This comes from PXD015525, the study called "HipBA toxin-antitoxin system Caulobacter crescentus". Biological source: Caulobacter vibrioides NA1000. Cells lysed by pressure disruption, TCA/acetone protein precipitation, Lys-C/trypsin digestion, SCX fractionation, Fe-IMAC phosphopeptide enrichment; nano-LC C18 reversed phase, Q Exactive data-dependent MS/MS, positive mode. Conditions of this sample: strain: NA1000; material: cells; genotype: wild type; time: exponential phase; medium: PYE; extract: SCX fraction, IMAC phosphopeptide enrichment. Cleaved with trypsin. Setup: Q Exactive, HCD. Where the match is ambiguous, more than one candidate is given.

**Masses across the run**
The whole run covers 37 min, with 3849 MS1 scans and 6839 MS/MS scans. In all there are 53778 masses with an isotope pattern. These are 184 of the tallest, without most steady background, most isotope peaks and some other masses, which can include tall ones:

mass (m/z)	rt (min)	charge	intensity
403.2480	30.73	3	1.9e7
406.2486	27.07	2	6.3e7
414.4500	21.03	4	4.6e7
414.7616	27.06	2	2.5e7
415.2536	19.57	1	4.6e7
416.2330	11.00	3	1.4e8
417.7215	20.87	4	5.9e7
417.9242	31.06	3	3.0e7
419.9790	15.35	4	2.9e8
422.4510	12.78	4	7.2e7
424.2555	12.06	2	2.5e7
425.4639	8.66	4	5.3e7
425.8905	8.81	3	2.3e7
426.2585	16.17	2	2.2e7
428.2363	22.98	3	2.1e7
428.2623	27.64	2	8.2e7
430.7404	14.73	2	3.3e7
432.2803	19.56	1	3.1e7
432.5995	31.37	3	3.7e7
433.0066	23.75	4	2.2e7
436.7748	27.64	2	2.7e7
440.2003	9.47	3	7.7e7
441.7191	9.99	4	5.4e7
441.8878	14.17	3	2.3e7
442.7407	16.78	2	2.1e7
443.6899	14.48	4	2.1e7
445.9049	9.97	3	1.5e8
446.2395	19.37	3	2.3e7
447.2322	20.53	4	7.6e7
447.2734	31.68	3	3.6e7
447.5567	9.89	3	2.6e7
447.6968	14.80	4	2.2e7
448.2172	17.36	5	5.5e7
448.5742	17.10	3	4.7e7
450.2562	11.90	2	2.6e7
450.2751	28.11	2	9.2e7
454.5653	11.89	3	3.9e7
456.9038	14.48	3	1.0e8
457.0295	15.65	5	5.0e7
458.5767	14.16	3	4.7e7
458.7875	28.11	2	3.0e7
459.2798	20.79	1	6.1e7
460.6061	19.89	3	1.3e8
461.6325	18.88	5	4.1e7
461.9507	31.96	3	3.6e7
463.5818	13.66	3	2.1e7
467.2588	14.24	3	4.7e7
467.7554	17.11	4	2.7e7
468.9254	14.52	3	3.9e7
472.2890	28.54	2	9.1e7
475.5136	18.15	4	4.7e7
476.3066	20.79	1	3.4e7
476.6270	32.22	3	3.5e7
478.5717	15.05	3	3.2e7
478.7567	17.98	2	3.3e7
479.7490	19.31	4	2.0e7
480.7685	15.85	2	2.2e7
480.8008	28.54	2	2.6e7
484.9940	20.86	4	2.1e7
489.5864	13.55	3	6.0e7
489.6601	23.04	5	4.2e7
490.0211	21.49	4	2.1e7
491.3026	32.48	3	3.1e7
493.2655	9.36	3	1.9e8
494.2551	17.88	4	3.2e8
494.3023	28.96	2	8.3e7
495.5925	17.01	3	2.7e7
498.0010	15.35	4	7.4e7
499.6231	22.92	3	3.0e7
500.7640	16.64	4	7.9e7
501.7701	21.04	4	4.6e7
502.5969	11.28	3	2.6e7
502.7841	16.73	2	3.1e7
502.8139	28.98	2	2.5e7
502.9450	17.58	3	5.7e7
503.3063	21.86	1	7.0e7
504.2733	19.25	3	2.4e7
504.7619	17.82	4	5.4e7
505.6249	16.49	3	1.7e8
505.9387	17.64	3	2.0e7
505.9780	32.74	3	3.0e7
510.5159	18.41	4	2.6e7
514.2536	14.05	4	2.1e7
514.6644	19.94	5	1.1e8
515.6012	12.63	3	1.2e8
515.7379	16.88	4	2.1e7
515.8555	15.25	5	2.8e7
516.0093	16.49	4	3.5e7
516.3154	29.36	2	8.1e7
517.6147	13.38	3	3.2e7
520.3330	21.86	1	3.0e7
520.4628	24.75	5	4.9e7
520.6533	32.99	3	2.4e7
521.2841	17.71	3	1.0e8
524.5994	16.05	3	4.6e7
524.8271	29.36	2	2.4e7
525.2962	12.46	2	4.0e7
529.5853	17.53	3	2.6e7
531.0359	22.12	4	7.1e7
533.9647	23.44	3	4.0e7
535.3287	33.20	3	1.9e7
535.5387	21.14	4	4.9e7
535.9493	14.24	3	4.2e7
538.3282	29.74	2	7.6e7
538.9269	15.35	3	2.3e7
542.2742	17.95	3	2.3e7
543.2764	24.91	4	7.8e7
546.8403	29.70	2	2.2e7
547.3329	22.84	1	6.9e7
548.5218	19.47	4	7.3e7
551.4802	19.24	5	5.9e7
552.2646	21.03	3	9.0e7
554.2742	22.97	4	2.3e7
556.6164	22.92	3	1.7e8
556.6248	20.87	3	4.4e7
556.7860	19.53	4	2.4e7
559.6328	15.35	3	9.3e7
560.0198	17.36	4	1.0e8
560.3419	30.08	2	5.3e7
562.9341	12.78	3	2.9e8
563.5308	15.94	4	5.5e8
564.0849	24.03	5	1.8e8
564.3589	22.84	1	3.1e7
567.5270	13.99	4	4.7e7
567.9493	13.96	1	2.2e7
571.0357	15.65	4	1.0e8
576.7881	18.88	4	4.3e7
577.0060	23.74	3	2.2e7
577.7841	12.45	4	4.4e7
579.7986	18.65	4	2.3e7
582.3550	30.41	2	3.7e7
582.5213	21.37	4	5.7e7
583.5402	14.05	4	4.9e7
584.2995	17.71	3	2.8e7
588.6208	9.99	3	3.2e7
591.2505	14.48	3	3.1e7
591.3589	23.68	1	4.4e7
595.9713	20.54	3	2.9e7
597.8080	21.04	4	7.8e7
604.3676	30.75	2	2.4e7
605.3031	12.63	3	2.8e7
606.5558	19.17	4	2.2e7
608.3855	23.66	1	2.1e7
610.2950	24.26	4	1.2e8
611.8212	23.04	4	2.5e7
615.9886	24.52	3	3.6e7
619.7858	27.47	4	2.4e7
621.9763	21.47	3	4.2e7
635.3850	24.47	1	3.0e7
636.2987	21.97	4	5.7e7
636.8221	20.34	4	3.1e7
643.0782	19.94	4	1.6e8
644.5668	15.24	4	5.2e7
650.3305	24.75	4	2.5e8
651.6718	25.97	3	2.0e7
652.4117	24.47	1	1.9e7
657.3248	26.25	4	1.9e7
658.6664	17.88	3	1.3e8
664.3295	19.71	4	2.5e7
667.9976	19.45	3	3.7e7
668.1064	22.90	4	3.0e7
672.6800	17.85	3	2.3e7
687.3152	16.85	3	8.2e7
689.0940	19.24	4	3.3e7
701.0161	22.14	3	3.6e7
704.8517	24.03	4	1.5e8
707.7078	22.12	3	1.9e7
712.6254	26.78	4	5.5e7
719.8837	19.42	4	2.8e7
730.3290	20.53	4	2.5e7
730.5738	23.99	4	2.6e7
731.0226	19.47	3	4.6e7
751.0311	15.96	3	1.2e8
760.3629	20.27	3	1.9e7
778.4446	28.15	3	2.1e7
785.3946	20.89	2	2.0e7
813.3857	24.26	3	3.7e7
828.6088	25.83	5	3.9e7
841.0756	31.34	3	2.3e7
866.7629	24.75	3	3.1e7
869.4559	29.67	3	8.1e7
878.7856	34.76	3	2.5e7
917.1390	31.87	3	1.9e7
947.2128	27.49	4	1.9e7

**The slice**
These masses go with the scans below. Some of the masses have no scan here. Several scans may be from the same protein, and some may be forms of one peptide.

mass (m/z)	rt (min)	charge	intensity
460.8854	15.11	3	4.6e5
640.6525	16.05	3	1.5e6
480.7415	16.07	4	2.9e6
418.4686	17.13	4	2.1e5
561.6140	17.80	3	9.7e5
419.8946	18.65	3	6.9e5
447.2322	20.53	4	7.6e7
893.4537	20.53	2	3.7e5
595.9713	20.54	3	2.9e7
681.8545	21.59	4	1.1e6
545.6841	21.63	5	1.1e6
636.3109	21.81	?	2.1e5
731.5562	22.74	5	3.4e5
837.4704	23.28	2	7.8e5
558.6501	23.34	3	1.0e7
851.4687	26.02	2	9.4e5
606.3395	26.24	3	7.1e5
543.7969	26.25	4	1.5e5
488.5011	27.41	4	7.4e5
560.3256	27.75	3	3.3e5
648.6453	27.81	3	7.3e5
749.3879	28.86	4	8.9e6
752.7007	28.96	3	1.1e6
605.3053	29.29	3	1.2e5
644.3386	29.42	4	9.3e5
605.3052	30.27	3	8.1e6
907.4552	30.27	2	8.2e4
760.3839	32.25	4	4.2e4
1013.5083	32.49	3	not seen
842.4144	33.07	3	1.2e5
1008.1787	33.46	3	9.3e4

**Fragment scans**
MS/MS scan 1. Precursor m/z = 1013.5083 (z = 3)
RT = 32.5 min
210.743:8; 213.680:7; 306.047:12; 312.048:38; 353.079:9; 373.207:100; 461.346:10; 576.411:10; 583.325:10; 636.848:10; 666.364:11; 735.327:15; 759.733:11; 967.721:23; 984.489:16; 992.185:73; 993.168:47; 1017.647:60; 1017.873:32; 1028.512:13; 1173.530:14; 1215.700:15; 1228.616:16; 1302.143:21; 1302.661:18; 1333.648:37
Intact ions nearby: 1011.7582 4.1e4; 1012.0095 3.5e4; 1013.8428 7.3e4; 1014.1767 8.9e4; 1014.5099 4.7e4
Ion assignments: y3 373.207, b5 583.325, b19^2 1028.512, y23^2 1228.616, b25^2 1333.648
Plausible peptides: {"[Formyl]-LGRLDAIAM[Oxidation]EAAEQTGRLDVPEVADPEK": "25%"}
Protein: Ribosomal RNA small subunit methyltransferase E (CCNA_03528, A0A0H3CF65), if the peptide is right

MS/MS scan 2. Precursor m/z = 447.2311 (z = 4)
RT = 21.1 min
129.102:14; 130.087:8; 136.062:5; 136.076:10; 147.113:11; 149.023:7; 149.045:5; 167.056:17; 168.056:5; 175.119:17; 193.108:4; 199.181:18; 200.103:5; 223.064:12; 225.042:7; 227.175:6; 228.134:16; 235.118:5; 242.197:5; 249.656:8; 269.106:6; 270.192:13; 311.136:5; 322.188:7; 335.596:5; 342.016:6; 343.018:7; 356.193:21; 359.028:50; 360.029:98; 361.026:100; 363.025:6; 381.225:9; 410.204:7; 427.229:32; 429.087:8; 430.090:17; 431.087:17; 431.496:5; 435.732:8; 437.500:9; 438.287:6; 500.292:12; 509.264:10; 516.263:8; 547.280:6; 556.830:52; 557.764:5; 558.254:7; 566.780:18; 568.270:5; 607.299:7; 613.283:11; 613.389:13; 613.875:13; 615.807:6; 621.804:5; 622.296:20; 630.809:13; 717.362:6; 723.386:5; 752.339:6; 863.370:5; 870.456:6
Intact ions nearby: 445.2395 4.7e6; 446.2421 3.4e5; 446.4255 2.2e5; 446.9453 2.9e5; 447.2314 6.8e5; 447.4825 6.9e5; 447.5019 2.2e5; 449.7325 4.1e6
Ion assignments: y1-H2O 129.102, y1-NH3 130.087, y1 147.113, b2 228.134, b3 356.193, y3 381.225, b4-NH3 410.204, b4 427.229, y7^2 435.732, y8^2 509.264, y9^2 566.780, y10-H2O^2 621.804, y10-NH3^2 622.296, y10^2 630.809, y6 723.386, y7 870.456
Plausible peptides: {"VQQAVQDFFGREPHK": "99%"}
Protein: Chaperone protein DnaK (dnaK, P20442)

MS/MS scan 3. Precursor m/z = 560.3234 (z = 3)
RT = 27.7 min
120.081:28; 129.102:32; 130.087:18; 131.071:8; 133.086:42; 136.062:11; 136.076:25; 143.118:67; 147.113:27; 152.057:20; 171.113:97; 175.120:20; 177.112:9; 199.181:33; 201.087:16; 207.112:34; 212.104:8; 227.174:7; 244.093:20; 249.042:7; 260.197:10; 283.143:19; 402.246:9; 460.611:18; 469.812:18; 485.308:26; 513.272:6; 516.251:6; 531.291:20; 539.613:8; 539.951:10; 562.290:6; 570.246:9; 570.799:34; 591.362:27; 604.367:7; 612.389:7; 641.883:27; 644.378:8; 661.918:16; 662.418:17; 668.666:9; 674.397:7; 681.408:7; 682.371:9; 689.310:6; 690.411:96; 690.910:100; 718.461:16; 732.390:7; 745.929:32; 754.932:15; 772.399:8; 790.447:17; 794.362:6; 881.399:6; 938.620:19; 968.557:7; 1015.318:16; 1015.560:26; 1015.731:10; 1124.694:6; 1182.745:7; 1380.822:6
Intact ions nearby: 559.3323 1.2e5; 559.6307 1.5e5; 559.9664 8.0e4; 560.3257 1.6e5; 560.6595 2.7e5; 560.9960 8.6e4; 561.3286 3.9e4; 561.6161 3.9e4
Ion assignments: y1-H2O 129.102, y1-NH3 130.087, a2 143.118, y1 147.113, b2 171.113, y2 260.197, y12^3 460.611, y8^2 469.812, y4 485.308, y10^2 591.362, y11^2 641.883, y12-H2O^2 681.408, y12^2 690.411, y12^2 isotope 690.910, y13-H2O^2 745.929, y13^2 754.932, y14^2 790.447, y8 938.620, y9 1124.694
Plausible peptides: {"VAEPTGWALRLPQLK": "90%"}
Protein: DUF2125 domain-containing protein (CCNA_02304, A0A0H3CBR5)

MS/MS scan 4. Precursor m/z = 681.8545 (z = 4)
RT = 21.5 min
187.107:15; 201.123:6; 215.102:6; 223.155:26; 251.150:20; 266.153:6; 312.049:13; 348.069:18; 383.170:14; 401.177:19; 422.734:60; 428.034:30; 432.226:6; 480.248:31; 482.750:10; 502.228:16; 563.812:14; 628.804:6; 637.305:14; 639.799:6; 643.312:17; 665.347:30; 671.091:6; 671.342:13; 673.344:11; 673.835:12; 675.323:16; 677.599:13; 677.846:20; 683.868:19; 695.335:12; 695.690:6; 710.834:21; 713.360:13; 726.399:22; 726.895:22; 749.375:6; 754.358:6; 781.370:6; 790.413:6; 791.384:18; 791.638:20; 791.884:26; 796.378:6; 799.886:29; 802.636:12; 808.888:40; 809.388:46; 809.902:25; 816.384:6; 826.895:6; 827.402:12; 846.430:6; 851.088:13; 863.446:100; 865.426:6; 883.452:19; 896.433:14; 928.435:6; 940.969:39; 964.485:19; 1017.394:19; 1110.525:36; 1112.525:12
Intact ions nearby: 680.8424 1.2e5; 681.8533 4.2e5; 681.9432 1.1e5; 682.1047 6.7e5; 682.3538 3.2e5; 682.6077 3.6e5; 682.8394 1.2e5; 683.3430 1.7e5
Ion assignments: y4^2 266.153, y7^2 422.734, y8^2 480.248, b9^2 563.812, y11-NH3^2 628.804, y11^2 637.305, y5-NH3 643.312, b17^3 665.347, parent-NH3^4 677.599, parent-NH3^4 isotope 677.846, y6-H2O 713.360, b12^2 726.399, b12^2 isotope 726.895, y20^3 781.370, b13^2 790.413, y14-NH3^2 791.384, y14-NH3^2 isotope 791.884, y14^2 799.886, b15^2 883.452, b16^2 940.969
Plausible peptides: {"LIREETVERPLDQADDLAERAER": "90%"}
Protein: N-methylhydantoinase HyuB (CCNA_02454, A0A0H3C9T9)

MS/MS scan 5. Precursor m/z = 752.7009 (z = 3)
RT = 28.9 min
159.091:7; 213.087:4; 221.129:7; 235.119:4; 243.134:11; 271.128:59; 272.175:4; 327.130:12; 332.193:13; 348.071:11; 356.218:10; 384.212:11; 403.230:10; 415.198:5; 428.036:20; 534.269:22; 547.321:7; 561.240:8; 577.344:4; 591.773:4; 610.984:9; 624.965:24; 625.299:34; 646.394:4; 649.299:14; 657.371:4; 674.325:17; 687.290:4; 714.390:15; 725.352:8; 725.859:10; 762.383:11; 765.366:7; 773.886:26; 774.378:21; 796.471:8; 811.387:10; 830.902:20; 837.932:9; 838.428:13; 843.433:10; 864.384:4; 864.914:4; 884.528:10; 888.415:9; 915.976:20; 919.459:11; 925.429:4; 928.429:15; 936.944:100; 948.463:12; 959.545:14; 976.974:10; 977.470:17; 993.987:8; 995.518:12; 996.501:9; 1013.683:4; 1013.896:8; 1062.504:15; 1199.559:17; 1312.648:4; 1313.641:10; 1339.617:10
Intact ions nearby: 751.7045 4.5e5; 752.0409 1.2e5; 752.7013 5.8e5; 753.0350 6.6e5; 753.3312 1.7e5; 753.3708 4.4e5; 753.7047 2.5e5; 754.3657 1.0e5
Ion assignments: -
Plausible peptides: unknown

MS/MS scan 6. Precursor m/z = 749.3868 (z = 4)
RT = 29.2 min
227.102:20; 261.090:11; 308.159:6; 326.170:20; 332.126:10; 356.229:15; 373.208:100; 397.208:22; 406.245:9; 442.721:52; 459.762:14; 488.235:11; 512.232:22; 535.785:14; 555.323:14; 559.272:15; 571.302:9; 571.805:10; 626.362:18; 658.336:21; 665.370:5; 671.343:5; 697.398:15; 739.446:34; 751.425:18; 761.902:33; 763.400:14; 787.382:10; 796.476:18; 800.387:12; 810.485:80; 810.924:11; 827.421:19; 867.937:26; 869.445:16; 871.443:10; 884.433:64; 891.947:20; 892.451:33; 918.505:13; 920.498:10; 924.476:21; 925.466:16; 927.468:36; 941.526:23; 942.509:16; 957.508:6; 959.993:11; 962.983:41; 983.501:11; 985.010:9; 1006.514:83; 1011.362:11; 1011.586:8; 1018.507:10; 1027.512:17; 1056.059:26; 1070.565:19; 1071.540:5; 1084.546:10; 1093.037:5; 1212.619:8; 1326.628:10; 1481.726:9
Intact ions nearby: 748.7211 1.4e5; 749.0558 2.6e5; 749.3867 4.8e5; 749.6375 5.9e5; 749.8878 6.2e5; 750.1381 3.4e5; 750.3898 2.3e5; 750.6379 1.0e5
Ion assignments: internal-PE 227.102, internal-ME 261.090, internal-VPE-H2O 308.159, internal-VPE 326.170, internal-AME 332.126, y3 373.208, internal-PEVA 397.208, y8^2 442.721, y4 488.235, internal-PEVAD 512.232, b10^2 535.785, b5 555.323, y5 559.272, b11^2 571.302, b11^2 isotope 571.805, b6 626.362, y6 658.336, b13^2 671.343, b7 739.446, y14^2 763.400, y7 787.382, b8 810.485, y15^2 827.421, y8 884.433, y16^2 891.947, b17^2 892.451, y17^2 927.468, b9 941.526, y18^2 962.983, y9 983.501, b19^2 1006.514, y19-H2O^2 1018.507, y19^2 1027.512, b20^2 1056.059, b10 1070.565, y20^2 1093.037
Plausible peptides: {"LGRLDAIAMEAAEQTGRLDVPEVADPEK": "99%"}
Protein: Ribosomal RNA small subunit methyltransferase E (CCNA_03528, A0A0H3CF65)

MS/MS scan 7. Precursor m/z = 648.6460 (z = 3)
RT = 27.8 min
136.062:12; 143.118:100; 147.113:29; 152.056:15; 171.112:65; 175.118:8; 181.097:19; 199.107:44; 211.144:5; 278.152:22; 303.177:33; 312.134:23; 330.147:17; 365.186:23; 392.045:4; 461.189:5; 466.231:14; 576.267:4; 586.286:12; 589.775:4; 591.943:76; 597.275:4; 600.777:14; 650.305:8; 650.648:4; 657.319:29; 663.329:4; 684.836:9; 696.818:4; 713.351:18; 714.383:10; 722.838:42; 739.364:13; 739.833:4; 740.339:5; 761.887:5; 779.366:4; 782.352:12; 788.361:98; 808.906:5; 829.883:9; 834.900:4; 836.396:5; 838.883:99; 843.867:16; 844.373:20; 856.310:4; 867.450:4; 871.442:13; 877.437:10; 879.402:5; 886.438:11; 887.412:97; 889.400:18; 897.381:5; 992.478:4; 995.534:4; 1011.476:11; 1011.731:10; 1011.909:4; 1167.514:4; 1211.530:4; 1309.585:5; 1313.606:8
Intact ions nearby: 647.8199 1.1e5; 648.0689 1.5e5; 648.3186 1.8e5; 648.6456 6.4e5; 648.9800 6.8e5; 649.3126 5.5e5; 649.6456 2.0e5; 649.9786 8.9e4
Ion assignments: a2 143.118, y1 147.113, b2 171.112, internal-PT-H2O 181.097, internal-PT 199.107, internal-IP 211.144, y2 278.152, internal-PTM 330.147, y3 365.186, internal-PTMM 461.189, y4 466.231, y15^3 591.943, y5 597.275, y10^2 600.777, y11^2 657.319, y12^2 722.838, y7 782.352, y13^2 788.361, y14-H2O^2 829.883, y14^2 838.883, y15^2 887.412, y8 897.381
Plausible peptides: {"GIPTMMLFRDGQMTSMK": "99%"}
Protein: Thioredoxin (CCNA_03653, A0A0H3CDN9)

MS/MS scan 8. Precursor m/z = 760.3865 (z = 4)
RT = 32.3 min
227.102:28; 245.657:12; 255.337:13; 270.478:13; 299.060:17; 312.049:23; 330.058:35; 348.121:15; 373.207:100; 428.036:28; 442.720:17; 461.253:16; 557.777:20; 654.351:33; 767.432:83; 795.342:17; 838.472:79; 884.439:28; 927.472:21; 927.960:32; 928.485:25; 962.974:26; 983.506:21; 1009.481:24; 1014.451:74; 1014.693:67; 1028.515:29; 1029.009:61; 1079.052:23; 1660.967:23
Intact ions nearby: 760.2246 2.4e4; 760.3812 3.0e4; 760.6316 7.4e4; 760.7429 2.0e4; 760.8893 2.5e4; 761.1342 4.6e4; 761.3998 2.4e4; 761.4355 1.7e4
Ion assignments: internal-PE 227.102, internal-AM[Oxidation]E 348.121, y3 373.207, y8^2 442.720, b10^2 557.777, b6 654.351, b7 767.432, b8 838.472, y8 884.439, y17^2 927.472, y18^2 962.974, y9 983.506, b19^2 1028.515, b19^2 isotope 1029.009
Plausible peptides: {"[Formyl]-LGRLDAIAM[Oxidation]EAAEQTGRLDVPEVADPEK": "35%"}
Protein: Ribosomal RNA small subunit methyltransferase E (CCNA_03528, A0A0H3CF65), if the peptide is right

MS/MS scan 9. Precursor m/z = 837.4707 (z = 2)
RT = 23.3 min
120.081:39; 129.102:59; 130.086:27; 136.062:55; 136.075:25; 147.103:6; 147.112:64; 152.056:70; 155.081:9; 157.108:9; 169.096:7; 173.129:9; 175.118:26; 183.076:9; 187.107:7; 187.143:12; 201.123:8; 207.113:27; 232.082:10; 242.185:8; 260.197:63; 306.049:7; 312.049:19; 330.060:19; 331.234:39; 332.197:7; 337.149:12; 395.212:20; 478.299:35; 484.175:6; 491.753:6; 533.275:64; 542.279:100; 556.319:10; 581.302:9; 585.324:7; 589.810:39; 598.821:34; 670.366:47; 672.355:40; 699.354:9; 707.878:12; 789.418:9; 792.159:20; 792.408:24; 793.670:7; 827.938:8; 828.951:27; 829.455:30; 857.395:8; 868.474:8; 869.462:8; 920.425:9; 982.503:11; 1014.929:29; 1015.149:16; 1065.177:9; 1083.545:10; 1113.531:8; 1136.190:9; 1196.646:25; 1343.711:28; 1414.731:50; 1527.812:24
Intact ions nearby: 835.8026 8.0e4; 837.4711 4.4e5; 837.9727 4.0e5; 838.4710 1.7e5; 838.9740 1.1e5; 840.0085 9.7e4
Ion assignments: imm F 120.081, y1-H2O 129.102, y1-NH3 130.086, y1 147.112, internal-VT-CO 173.129, internal-VT 201.123, y2-H2O 242.185, y2 260.197, y3 331.234, internal-LFA 332.197, y4 478.299, b9^2 491.753, b10-H2O^2 533.275, b10^2 542.279, b5 556.319, b11-H2O^2 589.810, b11^2 598.821, b6 670.366, b12^2 672.355, b13-NH3^2 699.354, b13^2 707.878, parent-NH3^2 828.951, parent-NH3^2 isotope 829.455, b8 868.474, b9 982.503, b10 1083.545, b11 1196.646, b12 1343.711, b13 1414.731, b14 1527.812
Plausible peptides: {"RQAVTNPTNTLFAIK": "99%"}
Protein: Chaperone protein DnaK (dnaK, P20442)

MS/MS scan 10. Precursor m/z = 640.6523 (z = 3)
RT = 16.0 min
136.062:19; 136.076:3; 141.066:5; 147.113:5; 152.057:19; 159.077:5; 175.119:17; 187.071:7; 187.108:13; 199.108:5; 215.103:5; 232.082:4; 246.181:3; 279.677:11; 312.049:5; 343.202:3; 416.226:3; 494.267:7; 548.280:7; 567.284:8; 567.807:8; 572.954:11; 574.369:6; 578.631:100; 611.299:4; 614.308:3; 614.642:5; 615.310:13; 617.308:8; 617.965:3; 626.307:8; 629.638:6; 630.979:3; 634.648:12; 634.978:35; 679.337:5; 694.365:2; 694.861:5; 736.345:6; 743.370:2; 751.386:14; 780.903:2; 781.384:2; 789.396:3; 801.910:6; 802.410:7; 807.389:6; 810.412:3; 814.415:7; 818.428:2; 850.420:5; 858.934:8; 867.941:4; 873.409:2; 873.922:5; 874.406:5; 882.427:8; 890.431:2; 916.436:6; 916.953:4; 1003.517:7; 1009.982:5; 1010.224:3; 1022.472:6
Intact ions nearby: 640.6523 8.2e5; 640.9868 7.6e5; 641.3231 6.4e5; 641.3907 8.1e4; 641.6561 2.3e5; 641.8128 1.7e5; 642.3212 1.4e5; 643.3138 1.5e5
Ion assignments: a2 159.077, y1 175.119, b2 187.071, y4^2 279.677, y7^2 416.226, y9^2 494.267, y10^2 567.807, y15^3 578.631, parent-H2O^3 634.648, parent-NH3^3 634.978, y12-NH3^2 694.365, y13-NH3^2 751.386, y14-NH3^2 801.910, y14-NH3^2 isotope 802.410, y14^2 810.412, y7-NH3 814.415, y15-NH3^2 858.934, b16^2 873.409, y16-NH3^2 916.436
Plausible peptides: {"ADNTNNRFGVGSEINRR": "90%"}
Protein: Molybdopterin-guanine dinucleotide biosynthesis protein A (CCNA_02098, A0A0H3C9I1)

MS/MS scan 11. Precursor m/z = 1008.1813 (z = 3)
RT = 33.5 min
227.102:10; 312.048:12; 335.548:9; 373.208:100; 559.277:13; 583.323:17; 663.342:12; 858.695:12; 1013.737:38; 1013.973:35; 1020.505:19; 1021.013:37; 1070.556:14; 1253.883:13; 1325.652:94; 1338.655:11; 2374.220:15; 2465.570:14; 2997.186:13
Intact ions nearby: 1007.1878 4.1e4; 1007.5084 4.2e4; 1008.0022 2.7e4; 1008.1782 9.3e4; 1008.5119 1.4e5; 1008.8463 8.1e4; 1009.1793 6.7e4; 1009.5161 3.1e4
Ion assignments: -
Plausible peptides: no confident match

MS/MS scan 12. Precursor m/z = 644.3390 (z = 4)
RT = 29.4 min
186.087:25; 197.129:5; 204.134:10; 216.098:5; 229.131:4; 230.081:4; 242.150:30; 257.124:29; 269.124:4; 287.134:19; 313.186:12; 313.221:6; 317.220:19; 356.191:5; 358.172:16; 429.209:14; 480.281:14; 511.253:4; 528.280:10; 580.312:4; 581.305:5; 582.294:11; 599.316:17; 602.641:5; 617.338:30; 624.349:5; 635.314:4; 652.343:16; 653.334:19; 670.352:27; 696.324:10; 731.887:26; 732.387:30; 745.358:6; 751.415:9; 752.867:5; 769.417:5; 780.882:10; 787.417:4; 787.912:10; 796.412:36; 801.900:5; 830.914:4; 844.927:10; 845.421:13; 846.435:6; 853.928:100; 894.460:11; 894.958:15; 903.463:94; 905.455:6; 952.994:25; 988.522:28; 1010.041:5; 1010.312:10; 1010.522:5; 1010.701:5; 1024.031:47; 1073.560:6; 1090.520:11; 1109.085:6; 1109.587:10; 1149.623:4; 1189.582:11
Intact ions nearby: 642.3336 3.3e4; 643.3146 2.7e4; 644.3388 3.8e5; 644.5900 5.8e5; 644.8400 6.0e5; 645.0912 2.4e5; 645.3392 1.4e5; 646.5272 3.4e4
Ion assignments: internal-NA 186.087, y2 204.134, internal-TN 216.098, internal-AAV 242.150, internal-NAA 257.124, b3-H2O 269.124, b3 287.134, internal-AAVA 313.186, y3 317.220, internal-NAAV 356.191, b4 358.172, b5 429.209, y4 480.281, b6-NH3 511.253, b6 528.280, b7-H2O 581.305, b7-NH3 582.294, b7 599.316, y15^3 602.641, y5 617.338, y10^2 624.349, b8-H2O 652.343, b8-NH3 653.334, b8 670.352, y12^2 731.887, y12^2 isotope 732.387, b9-H2O 751.415, b9 769.417, y13-H2O^2 787.417, y13-NH3^2 787.912, y13^2 796.412, y14-H2O^2 844.927, y14-NH3^2 845.421, y14^2 853.928, y15-H2O^2 894.460, y15-NH3^2 894.958, y15^2 903.463, y16^2 952.994, y17^2 988.522, y18^2 1024.031, y19^2 1073.560, y20^2 1109.085, y20^2 isotope 1109.587
Plausible peptides: {"ATNAAVAAVVDESQVFRIDHYLGK": "99%"}
Protein: Glucose-6-phosphate 1-dehydrogenase (zwf, A0A0H3C940)

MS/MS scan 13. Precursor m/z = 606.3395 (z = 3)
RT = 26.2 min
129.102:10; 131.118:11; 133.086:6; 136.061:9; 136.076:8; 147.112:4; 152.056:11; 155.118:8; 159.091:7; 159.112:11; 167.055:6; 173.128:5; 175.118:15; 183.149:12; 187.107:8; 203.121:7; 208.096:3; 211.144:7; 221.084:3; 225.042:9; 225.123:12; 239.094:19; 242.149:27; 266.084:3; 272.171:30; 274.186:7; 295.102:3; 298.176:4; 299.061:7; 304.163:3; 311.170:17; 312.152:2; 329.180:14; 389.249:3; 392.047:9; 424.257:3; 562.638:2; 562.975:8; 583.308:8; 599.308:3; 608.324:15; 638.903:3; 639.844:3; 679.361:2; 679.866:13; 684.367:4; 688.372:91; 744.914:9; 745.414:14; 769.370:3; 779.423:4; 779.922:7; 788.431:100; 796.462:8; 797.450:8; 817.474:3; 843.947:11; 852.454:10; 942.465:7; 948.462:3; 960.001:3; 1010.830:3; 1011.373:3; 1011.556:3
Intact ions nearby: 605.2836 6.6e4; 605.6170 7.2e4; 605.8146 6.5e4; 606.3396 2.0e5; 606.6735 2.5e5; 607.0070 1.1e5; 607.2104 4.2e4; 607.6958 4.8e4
Ion assignments: y1 175.118, internal-LP-CO 183.149, internal-LP 211.144, b2-NH3 225.123, b2 242.149, internal-SLP 298.176, b3-H2O 311.170, b3-NH3 312.152, b3 329.180, b4-H2O 424.257, y11^2 583.308, y12^2 639.844, y13-H2O^2 679.361, y13-NH3^2 679.866, y13^2 688.372, y14^2 744.914, y14^2 isotope 745.414, y15-H2O^2 779.423, y15-NH3^2 779.922, y15^2 788.431, y16-NH3^2 843.947, y16^2 852.454, y9-NH3 948.462
Plausible peptides: {"LQSLPLSLSFGQTGGRR": "90%"}
Protein: Glucose-6-phosphate 1-dehydrogenase (zwf, A0A0H3C940)

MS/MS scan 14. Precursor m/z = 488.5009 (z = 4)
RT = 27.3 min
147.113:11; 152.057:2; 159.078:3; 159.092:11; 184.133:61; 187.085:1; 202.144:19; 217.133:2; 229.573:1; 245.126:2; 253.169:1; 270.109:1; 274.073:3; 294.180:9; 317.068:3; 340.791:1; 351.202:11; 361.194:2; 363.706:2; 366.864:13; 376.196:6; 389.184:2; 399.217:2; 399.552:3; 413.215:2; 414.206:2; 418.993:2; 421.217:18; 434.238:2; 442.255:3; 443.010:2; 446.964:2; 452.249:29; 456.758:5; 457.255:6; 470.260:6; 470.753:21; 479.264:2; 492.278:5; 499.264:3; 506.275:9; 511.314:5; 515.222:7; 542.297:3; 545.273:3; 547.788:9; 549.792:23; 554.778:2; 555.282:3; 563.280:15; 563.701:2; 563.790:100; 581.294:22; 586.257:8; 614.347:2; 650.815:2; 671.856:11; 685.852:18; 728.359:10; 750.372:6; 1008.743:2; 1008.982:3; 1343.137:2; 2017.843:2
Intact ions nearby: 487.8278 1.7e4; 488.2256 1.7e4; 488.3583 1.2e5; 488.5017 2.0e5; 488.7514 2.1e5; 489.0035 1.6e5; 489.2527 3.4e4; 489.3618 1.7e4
Ion assignments: y1 147.113, a2 159.078, imm W 159.092, internal-PF-CO 217.133, internal-PF 245.126, y2 294.180, y3 351.202, b10^3 376.196, y7^2 413.215, b8^2 421.217, y4-H2O 434.238, internal-RVW 442.255, y4 452.249, b9^2 470.753, b5 515.222, b10-NH3^2 555.282, y5-H2O 563.280, b10^2 563.790, y5 581.294, b6 586.257, b12^2 685.852, y6 728.359, b13^2 750.372
Plausible peptides: {"DARGDAVRVWPFETGFK": "99%"}
Protein: Molybdopterin-guanine dinucleotide biosynthesis protein A (CCNA_02098, A0A0H3C9I1)

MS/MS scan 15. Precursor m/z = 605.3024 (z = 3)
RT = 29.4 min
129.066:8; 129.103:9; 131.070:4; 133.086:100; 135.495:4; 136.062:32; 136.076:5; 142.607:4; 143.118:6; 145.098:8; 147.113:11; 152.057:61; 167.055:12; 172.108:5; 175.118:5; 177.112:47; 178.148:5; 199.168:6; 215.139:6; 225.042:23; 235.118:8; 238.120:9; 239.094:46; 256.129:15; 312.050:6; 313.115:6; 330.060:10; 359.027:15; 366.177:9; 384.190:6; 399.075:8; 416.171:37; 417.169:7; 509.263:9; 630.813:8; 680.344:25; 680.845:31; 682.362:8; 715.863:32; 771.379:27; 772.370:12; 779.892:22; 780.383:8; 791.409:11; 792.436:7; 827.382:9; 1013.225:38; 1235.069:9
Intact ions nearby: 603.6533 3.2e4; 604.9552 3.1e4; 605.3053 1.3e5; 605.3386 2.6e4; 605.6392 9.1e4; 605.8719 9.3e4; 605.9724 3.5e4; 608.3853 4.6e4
Relative to scan 2, this peptide measures about 27.99 Da heavier. Recurring here: scan 2's y1, y8^2 and y10^2. Moved by the same mass: scan 2's b2 to 256.129, b3 to 384.190.
Ion assignments: y1-H2O 129.103, y1 147.113, b2-H2O 238.120, b2 256.129, b3-H2O 366.177, b3 384.190, y8^2 509.263, y10^2 630.813, y11^2 680.344, y11^2 isotope 680.845, b6 682.362, y12^2 715.863, y13-NH3^2 771.379, y13^2 779.892
Plausible peptides: {"[Formyl]-VQQAVQDFFGREPHK": "75%"}
Protein: Chaperone protein DnaK (dnaK, P20442), if the peptide is right

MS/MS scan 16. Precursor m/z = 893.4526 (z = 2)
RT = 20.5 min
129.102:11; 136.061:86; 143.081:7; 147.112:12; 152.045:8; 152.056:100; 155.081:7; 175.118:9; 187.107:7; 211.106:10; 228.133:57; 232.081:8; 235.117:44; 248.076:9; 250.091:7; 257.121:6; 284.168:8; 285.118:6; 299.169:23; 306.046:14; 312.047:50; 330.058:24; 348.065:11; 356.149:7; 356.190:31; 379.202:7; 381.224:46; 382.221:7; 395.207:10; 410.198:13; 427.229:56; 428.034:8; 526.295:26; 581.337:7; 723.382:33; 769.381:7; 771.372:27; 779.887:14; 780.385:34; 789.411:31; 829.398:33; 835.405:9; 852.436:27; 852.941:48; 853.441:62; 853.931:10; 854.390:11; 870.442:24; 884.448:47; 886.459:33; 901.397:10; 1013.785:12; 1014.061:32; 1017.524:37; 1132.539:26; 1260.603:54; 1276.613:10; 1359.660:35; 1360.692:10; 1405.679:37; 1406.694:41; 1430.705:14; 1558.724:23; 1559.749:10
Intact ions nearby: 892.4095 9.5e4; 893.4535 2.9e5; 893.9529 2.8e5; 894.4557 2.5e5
Same neutral mass as scan 2, at another charge. The peaks in common include that scan's b2, b3, b4, y1, y3, y6 and y7.
Ion assignments: y1-H2O 129.102, y1 147.112, b2-NH3 211.106, b2 228.133, internal-PH 235.117, internal-QQ 257.121, y2 284.168, internal-QAV 299.169, b3 356.190, y3 381.224, b4-NH3 410.198, b4 427.229, b5 526.295, y6 723.382, b7 769.381, y13-NH3^2 771.372, y13^2 779.887, y14-NH3^2 835.405, y7-H2O 852.436, y7-NH3 853.441, y7 870.442, parent-H2O^2 884.448, y8 1017.524, y9 1132.539, y10 1260.603, b11 1276.613, y11 1359.660, b12 1405.679, b12 isotope 1406.694, y12 1430.705
Plausible peptides: {"VQQAVQDFFGREPHK": "99%"}
Protein: Chaperone protein DnaK (dnaK, P20442)

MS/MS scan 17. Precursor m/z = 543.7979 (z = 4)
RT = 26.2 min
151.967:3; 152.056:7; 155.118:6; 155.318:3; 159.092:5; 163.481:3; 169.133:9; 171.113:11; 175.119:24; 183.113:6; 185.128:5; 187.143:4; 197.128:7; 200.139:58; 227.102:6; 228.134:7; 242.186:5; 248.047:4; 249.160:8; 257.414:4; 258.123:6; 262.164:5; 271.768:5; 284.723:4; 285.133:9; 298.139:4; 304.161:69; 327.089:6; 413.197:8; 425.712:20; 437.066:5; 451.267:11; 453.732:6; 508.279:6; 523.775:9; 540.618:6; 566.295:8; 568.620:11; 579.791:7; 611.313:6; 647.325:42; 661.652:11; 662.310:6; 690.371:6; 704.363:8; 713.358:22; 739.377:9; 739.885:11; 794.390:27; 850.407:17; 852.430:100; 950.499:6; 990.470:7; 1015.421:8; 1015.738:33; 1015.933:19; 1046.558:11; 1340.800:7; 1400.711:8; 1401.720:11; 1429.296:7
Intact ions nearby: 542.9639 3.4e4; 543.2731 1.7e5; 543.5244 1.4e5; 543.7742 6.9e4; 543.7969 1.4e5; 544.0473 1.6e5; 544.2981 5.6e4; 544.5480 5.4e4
Ion assignments: y1 175.119, internal-AL 185.128, a2 200.139, internal-PE 227.102, b2 228.134, internal-IK 242.186, y4-NH3^2 258.123, internal-PEA 298.139, y2 304.161, y8^2 508.279, y14^3 568.620, y15^3 611.313, y10^2 647.325, y12^2 739.377, y12^2 isotope 739.885, y14^2 852.430
Plausible peptides: {"NIIKPEALYDRVVEIDER": "90%"}
Protein: N-methylhydantoinase HyuB (CCNA_02454, A0A0H3C9T9)

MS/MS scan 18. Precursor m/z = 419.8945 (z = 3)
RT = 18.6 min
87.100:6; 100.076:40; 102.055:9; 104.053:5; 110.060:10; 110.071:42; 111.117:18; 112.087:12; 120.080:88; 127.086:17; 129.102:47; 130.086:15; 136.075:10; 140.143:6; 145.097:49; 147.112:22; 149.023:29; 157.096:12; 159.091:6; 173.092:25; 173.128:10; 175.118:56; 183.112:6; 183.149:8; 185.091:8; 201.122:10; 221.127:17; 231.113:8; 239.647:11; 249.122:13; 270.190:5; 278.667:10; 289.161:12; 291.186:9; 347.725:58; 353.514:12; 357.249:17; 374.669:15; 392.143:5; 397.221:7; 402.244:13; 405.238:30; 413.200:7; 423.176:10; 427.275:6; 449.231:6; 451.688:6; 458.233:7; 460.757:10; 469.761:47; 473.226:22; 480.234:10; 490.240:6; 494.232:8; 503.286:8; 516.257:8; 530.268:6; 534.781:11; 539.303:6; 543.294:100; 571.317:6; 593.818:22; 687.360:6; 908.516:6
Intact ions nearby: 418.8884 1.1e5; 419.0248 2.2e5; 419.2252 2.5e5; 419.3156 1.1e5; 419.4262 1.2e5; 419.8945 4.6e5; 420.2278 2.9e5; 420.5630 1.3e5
Ion assignments: imm E 102.055, imm H 110.071, imm R-NH3 112.087, imm F 120.080, a2 145.097, b2 173.092, y1 175.118, internal-TF-CO 221.127, internal-TF-H2O 231.113, internal-TF 249.122, internal-LR 270.190, y4^2 291.186, y5^2 347.725, internal-FED 392.143, y6^2 405.238, y3-NH3 427.275, y7-H2O^2 460.757, y7^2 469.761, y8-NH3^2 534.781, y8^2 543.294, y9^2 593.818
Plausible peptides: {"ATFEDLHLRR": "99%"}
Protein: N-methylhydantoinase HyuB (CCNA_02454, A0A0H3C9T9)

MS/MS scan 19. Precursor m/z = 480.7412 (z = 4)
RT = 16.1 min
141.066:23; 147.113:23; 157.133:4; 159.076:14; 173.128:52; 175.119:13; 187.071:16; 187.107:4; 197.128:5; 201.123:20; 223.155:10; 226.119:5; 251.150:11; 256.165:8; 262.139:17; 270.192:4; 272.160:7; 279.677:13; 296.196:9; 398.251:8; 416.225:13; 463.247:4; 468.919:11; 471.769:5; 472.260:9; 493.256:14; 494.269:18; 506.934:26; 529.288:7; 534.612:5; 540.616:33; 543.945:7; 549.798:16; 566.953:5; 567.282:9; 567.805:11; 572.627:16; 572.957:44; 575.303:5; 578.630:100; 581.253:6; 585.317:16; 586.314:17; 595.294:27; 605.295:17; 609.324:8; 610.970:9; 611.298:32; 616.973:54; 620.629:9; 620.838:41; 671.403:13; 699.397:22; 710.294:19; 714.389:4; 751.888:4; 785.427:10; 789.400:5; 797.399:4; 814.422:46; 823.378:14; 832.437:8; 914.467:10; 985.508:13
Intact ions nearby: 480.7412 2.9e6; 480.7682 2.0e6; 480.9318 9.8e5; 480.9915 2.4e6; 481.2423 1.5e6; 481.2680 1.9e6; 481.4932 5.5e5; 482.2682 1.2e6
Same neutral mass as scan 10, at another charge and at about the same time. The peaks in common include that scan's b2, y1, y4^2, y7^2, y9^2, y10^2 and y15^3.
Ion assignments: a2 159.076, y1 175.119, b2 187.071, y4^2 279.677, y7^2 416.225, y12^3 468.919, y9^2 494.269, y13^3 506.934, y14^3 540.616, y10^2 567.805, y15^3 578.630, y16^3 616.973, y7-NH3 814.422
Plausible peptides: {"ADNTNNRFGVGSEINRR": "99%"}
Protein: Molybdopterin-guanine dinucleotide biosynthesis protein A (CCNA_02098, A0A0H3C9I1)
Looks chimeric with: RLQMGLDK [z=2] - y1 147.113, y2 262.139, b2 270.192, b3 398.251, b4 529.288, b5 586.314, b6 699.397

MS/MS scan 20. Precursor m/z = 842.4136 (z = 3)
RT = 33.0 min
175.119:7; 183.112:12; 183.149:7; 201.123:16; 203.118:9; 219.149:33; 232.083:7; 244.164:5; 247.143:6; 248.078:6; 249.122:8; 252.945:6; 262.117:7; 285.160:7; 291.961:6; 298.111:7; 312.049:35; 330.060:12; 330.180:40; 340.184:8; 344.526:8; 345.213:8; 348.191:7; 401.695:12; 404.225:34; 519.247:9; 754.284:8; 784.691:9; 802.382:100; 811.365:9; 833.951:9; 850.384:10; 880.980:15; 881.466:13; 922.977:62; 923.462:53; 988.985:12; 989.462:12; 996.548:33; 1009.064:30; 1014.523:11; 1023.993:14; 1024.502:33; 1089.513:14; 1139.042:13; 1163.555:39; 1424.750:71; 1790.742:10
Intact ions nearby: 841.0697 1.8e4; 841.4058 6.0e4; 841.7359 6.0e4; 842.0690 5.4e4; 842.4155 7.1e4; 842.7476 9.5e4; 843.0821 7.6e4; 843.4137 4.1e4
Ion assignments: y1 175.119, b2-H2O 183.112, b2 201.123, internal-TF 249.122, b3-H2O 330.180, internal-PEL 340.184, b3 348.191, y7^2 401.695, y4 404.225, y5 519.247, y7 802.382, y16^2 922.977, y9 1014.523, y18^2 1023.993, y18^2 isotope 1024.502, y19^2 1089.513, y13 1424.750
Plausible peptides: {"VTFMSDPWHPELAVLPWDATGR": "90%"}
Protein: TldD/PmbA family protein (CCNA_02915, A0A0H3CB00)

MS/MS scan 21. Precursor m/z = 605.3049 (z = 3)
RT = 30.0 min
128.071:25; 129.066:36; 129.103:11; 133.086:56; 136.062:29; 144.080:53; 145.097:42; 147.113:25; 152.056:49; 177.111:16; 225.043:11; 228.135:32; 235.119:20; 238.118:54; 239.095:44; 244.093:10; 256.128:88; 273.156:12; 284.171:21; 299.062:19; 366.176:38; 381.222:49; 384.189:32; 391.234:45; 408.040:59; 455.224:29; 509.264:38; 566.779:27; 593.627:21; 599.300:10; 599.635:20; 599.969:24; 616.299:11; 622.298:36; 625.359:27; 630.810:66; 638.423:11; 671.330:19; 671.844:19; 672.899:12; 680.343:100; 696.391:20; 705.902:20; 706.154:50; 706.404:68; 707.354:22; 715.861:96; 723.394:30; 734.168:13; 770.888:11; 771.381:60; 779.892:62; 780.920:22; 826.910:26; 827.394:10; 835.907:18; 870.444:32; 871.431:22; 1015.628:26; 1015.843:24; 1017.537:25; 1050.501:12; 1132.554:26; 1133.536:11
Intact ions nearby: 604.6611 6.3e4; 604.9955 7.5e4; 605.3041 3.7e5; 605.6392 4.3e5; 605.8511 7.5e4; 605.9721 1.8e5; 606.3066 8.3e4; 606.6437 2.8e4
Compared with scan 2, the neutral mass is about 28.00 Da heavier. The peaks in common include that scan's y1, y3, y6, y7, y8^2, y9^2 and y10^2. Moved by the same mass: scan 2's b2 to 256.128, b3 to 384.189, b4 to 455.224.
Ion assignments: b1 128.071, y1-H2O 129.103, y1 147.113, a2 228.135, internal-PH 235.119, b2-H2O 238.118, internal-QD 244.093, b2 256.128, y2 284.171, b3-H2O 366.176, y3 381.222, b3 384.189, b4 455.224, y8^2 509.264, y9^2 566.779, parent-H2O^3 599.300, parent-NH3^3 599.635, parent-NH3^3 isotope 599.969, y10-NH3^2 622.298, y10^2 630.810, y11-H2O^2 671.330, y11^2 680.343, y12-NH3^2 707.354, y12^2 715.861, y6 723.394, y13-H2O^2 770.888, y13-NH3^2 771.381, y13^2 779.892, y7 870.444, y8 1017.537, y9 1132.554
Plausible peptides: {"[Formyl]-VQQAVQDFFGREPHK": "85%"}
Protein: Chaperone protein DnaK (dnaK, P20442)

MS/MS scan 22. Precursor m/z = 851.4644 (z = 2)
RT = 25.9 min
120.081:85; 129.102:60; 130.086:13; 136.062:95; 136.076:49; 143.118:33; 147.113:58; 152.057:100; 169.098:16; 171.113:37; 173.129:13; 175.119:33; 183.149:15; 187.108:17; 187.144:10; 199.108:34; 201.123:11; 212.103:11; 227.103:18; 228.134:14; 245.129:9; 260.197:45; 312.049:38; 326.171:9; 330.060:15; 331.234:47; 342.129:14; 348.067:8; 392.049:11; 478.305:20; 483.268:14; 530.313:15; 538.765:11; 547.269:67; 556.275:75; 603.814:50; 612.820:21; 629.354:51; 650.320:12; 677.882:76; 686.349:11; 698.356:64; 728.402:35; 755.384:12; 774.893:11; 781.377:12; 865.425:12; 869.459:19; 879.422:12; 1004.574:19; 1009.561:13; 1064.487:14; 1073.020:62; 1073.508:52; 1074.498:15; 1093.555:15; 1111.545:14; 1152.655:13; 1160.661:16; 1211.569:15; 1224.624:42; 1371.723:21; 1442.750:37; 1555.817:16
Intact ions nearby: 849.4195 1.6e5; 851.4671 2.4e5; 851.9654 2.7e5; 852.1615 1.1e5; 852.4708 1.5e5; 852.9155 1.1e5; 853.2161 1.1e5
Ion assignments: -
Plausible peptides: unknown

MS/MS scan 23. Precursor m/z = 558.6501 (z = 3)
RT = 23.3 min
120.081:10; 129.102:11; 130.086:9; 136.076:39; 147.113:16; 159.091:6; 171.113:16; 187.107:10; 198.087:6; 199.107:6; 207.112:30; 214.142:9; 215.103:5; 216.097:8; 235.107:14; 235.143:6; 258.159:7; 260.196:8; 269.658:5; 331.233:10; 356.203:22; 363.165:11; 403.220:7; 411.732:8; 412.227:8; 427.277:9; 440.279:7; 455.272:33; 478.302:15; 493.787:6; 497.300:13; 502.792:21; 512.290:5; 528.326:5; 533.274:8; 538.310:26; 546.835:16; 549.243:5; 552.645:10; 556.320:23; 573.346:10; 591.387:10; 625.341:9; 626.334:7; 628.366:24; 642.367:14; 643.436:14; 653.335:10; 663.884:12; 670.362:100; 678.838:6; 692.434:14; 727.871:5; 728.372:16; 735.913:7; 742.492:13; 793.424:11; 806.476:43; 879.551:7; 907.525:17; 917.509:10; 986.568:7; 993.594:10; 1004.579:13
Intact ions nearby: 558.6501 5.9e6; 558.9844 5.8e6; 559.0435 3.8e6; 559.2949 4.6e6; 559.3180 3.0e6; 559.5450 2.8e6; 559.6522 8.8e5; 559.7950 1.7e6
Same neutral mass as scan 9, at another charge and at about the same time. Recurring here: that scan's b5, b6, y1, y2, y3 and y4.
Ion assignments: imm F 120.081, y1-H2O 129.102, y1-NH3 130.086, y1 147.113, internal-AV 171.113, internal-TN-H2O 198.087, internal-PT 199.107, internal-TN 216.097, y2 260.196, b5-H2O^2 269.658, y3 331.233, b3 356.203, a4 427.277, b4 455.272, y4 478.302, y9-H2O^2 493.787, y9^2 502.792, a5 528.326, b10-H2O^2 533.274, b5-H2O 538.310, parent-H2O^3 552.645, b5 556.320, y5 591.387, a6 642.367, b6-NH3 653.335, b6 670.362, y6 692.434, y7 806.476, y8 907.525, y9-H2O 986.568, y9 1004.579
Plausible peptides: {"RQAVTNPTNTLFAIK": "99%"}
Protein: Chaperone protein DnaK (dnaK, P20442)
Looks chimeric with: AYQWVDGSAYVNHVQLVRK [z=4] - b2 235.107, b3 363.165, b4 549.243, y6 742.492, y7 879.551, y8 993.594

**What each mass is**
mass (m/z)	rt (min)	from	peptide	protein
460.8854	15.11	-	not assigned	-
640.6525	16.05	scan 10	ADNTNNRFGVGSEINRR	Molybdopterin-guanine dinucleotide biosynthesis protein A (A0A0H3C9I1)
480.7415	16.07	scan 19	ADNTNNRFGVGSEINRR	Molybdopterin-guanine dinucleotide biosynthesis protein A (A0A0H3C9I1)
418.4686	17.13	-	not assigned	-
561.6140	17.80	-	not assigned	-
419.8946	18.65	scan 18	ATFEDLHLRR	N-methylhydantoinase HyuB (A0A0H3C9T9)
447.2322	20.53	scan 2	VQQAVQDFFGREPHK	dnaK
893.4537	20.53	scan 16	VQQAVQDFFGREPHK	dnaK
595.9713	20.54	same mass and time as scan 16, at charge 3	VQQAVQDFFGREPHK	dnaK
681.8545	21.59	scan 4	LIREETVERPLDQADDLAERAER	N-methylhydantoinase HyuB (A0A0H3C9T9)
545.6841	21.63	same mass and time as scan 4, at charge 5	LIREETVERPLDQADDLAERAER	N-methylhydantoinase HyuB (A0A0H3C9T9)
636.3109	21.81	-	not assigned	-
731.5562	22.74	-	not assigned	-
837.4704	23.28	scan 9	RQAVTNPTNTLFAIK	dnaK
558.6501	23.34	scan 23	RQAVTNPTNTLFAIK	dnaK
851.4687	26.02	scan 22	not assigned	-
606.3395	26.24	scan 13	LQSLPLSLSFGQTGGRR	zwf
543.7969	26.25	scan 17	NIIKPEALYDRVVEIDER	N-methylhydantoinase HyuB (A0A0H3C9T9)
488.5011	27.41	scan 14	DARGDAVRVWPFETGFK	Molybdopterin-guanine dinucleotide biosynthesis protein A (A0A0H3C9I1)
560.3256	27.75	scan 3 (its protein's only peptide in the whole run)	VAEPTGWALRLPQLK	DUF2125 domain-containing protein (A0A0H3CBR5) (rests on one peptide)
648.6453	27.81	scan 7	GIPTMMLFRDGQMTSMK	Thioredoxin (A0A0H3CDN9)
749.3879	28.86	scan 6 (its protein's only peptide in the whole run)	LGRLDAIAMEAAEQTGRLDVPEVADPEK	Ribosomal RNA small subunit methyltransferase E (A0A0H3CF65) (rests on one peptide)
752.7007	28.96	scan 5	not assigned	-
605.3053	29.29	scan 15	[Formyl]-VQQAVQDFFGREPHK (uncertain)	dnaK, if the peptide is right
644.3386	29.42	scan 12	ATNAAVAAVVDESQVFRIDHYLGK	zwf
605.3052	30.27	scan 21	[Formyl]-VQQAVQDFFGREPHK	dnaK
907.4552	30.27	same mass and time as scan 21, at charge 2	[Formyl]-VQQAVQDFFGREPHK	dnaK
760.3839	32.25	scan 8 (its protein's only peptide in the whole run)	[Formyl]-LGRLDAIAM[Oxidation]EAAEQTGRLDVPEVADPEK (only a guess)	Ribosomal RNA small subunit methyltransferase E (A0A0H3CF65), if the peptide is right (rests on one peptide)
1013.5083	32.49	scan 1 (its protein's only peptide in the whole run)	[Formyl]-LGRLDAIAM[Oxidation]EAAEQTGRLDVPEVADPEK (only a guess)	Ribosomal RNA small subunit methyltransferase E (A0A0H3CF65), if the peptide is right (rests on one peptide)
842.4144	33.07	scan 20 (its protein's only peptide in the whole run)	VTFMSDPWHPELAVLPWDATGR	TldD/PmbA family protein (A0A0H3CB00) (rests on one peptide)
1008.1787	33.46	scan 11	not assigned	-

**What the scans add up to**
- Scans 2, 9, 16, 21 and 23: 2 peptides of Chaperone protein DnaK (dnaK, P20442). These scans cover residues 56-70 and 344-358 of its 631 residues. Scan 15 may belong here too.
- Scans 4, 17 and 18: 3 peptides of N-methylhydantoinase HyuB (CCNA_02454, A0A0H3C9T9). These scans cover residues 107-124, 487-509 and 555-564 of its 1192 residues.
- Scans 10, 14 and 19: 2 peptides of Molybdopterin-guanine dinucleotide biosynthesis protein A (CCNA_02098, A0A0H3C9I1). These scans cover residues 111-127 and 201-217 of its 298 residues.
- Scans 12 and 13: 2 peptides of Glucose-6-phosphate 1-dehydrogenase (zwf, A0A0H3C940). These scans cover residues 158-181 and 399-415 of its 487 residues.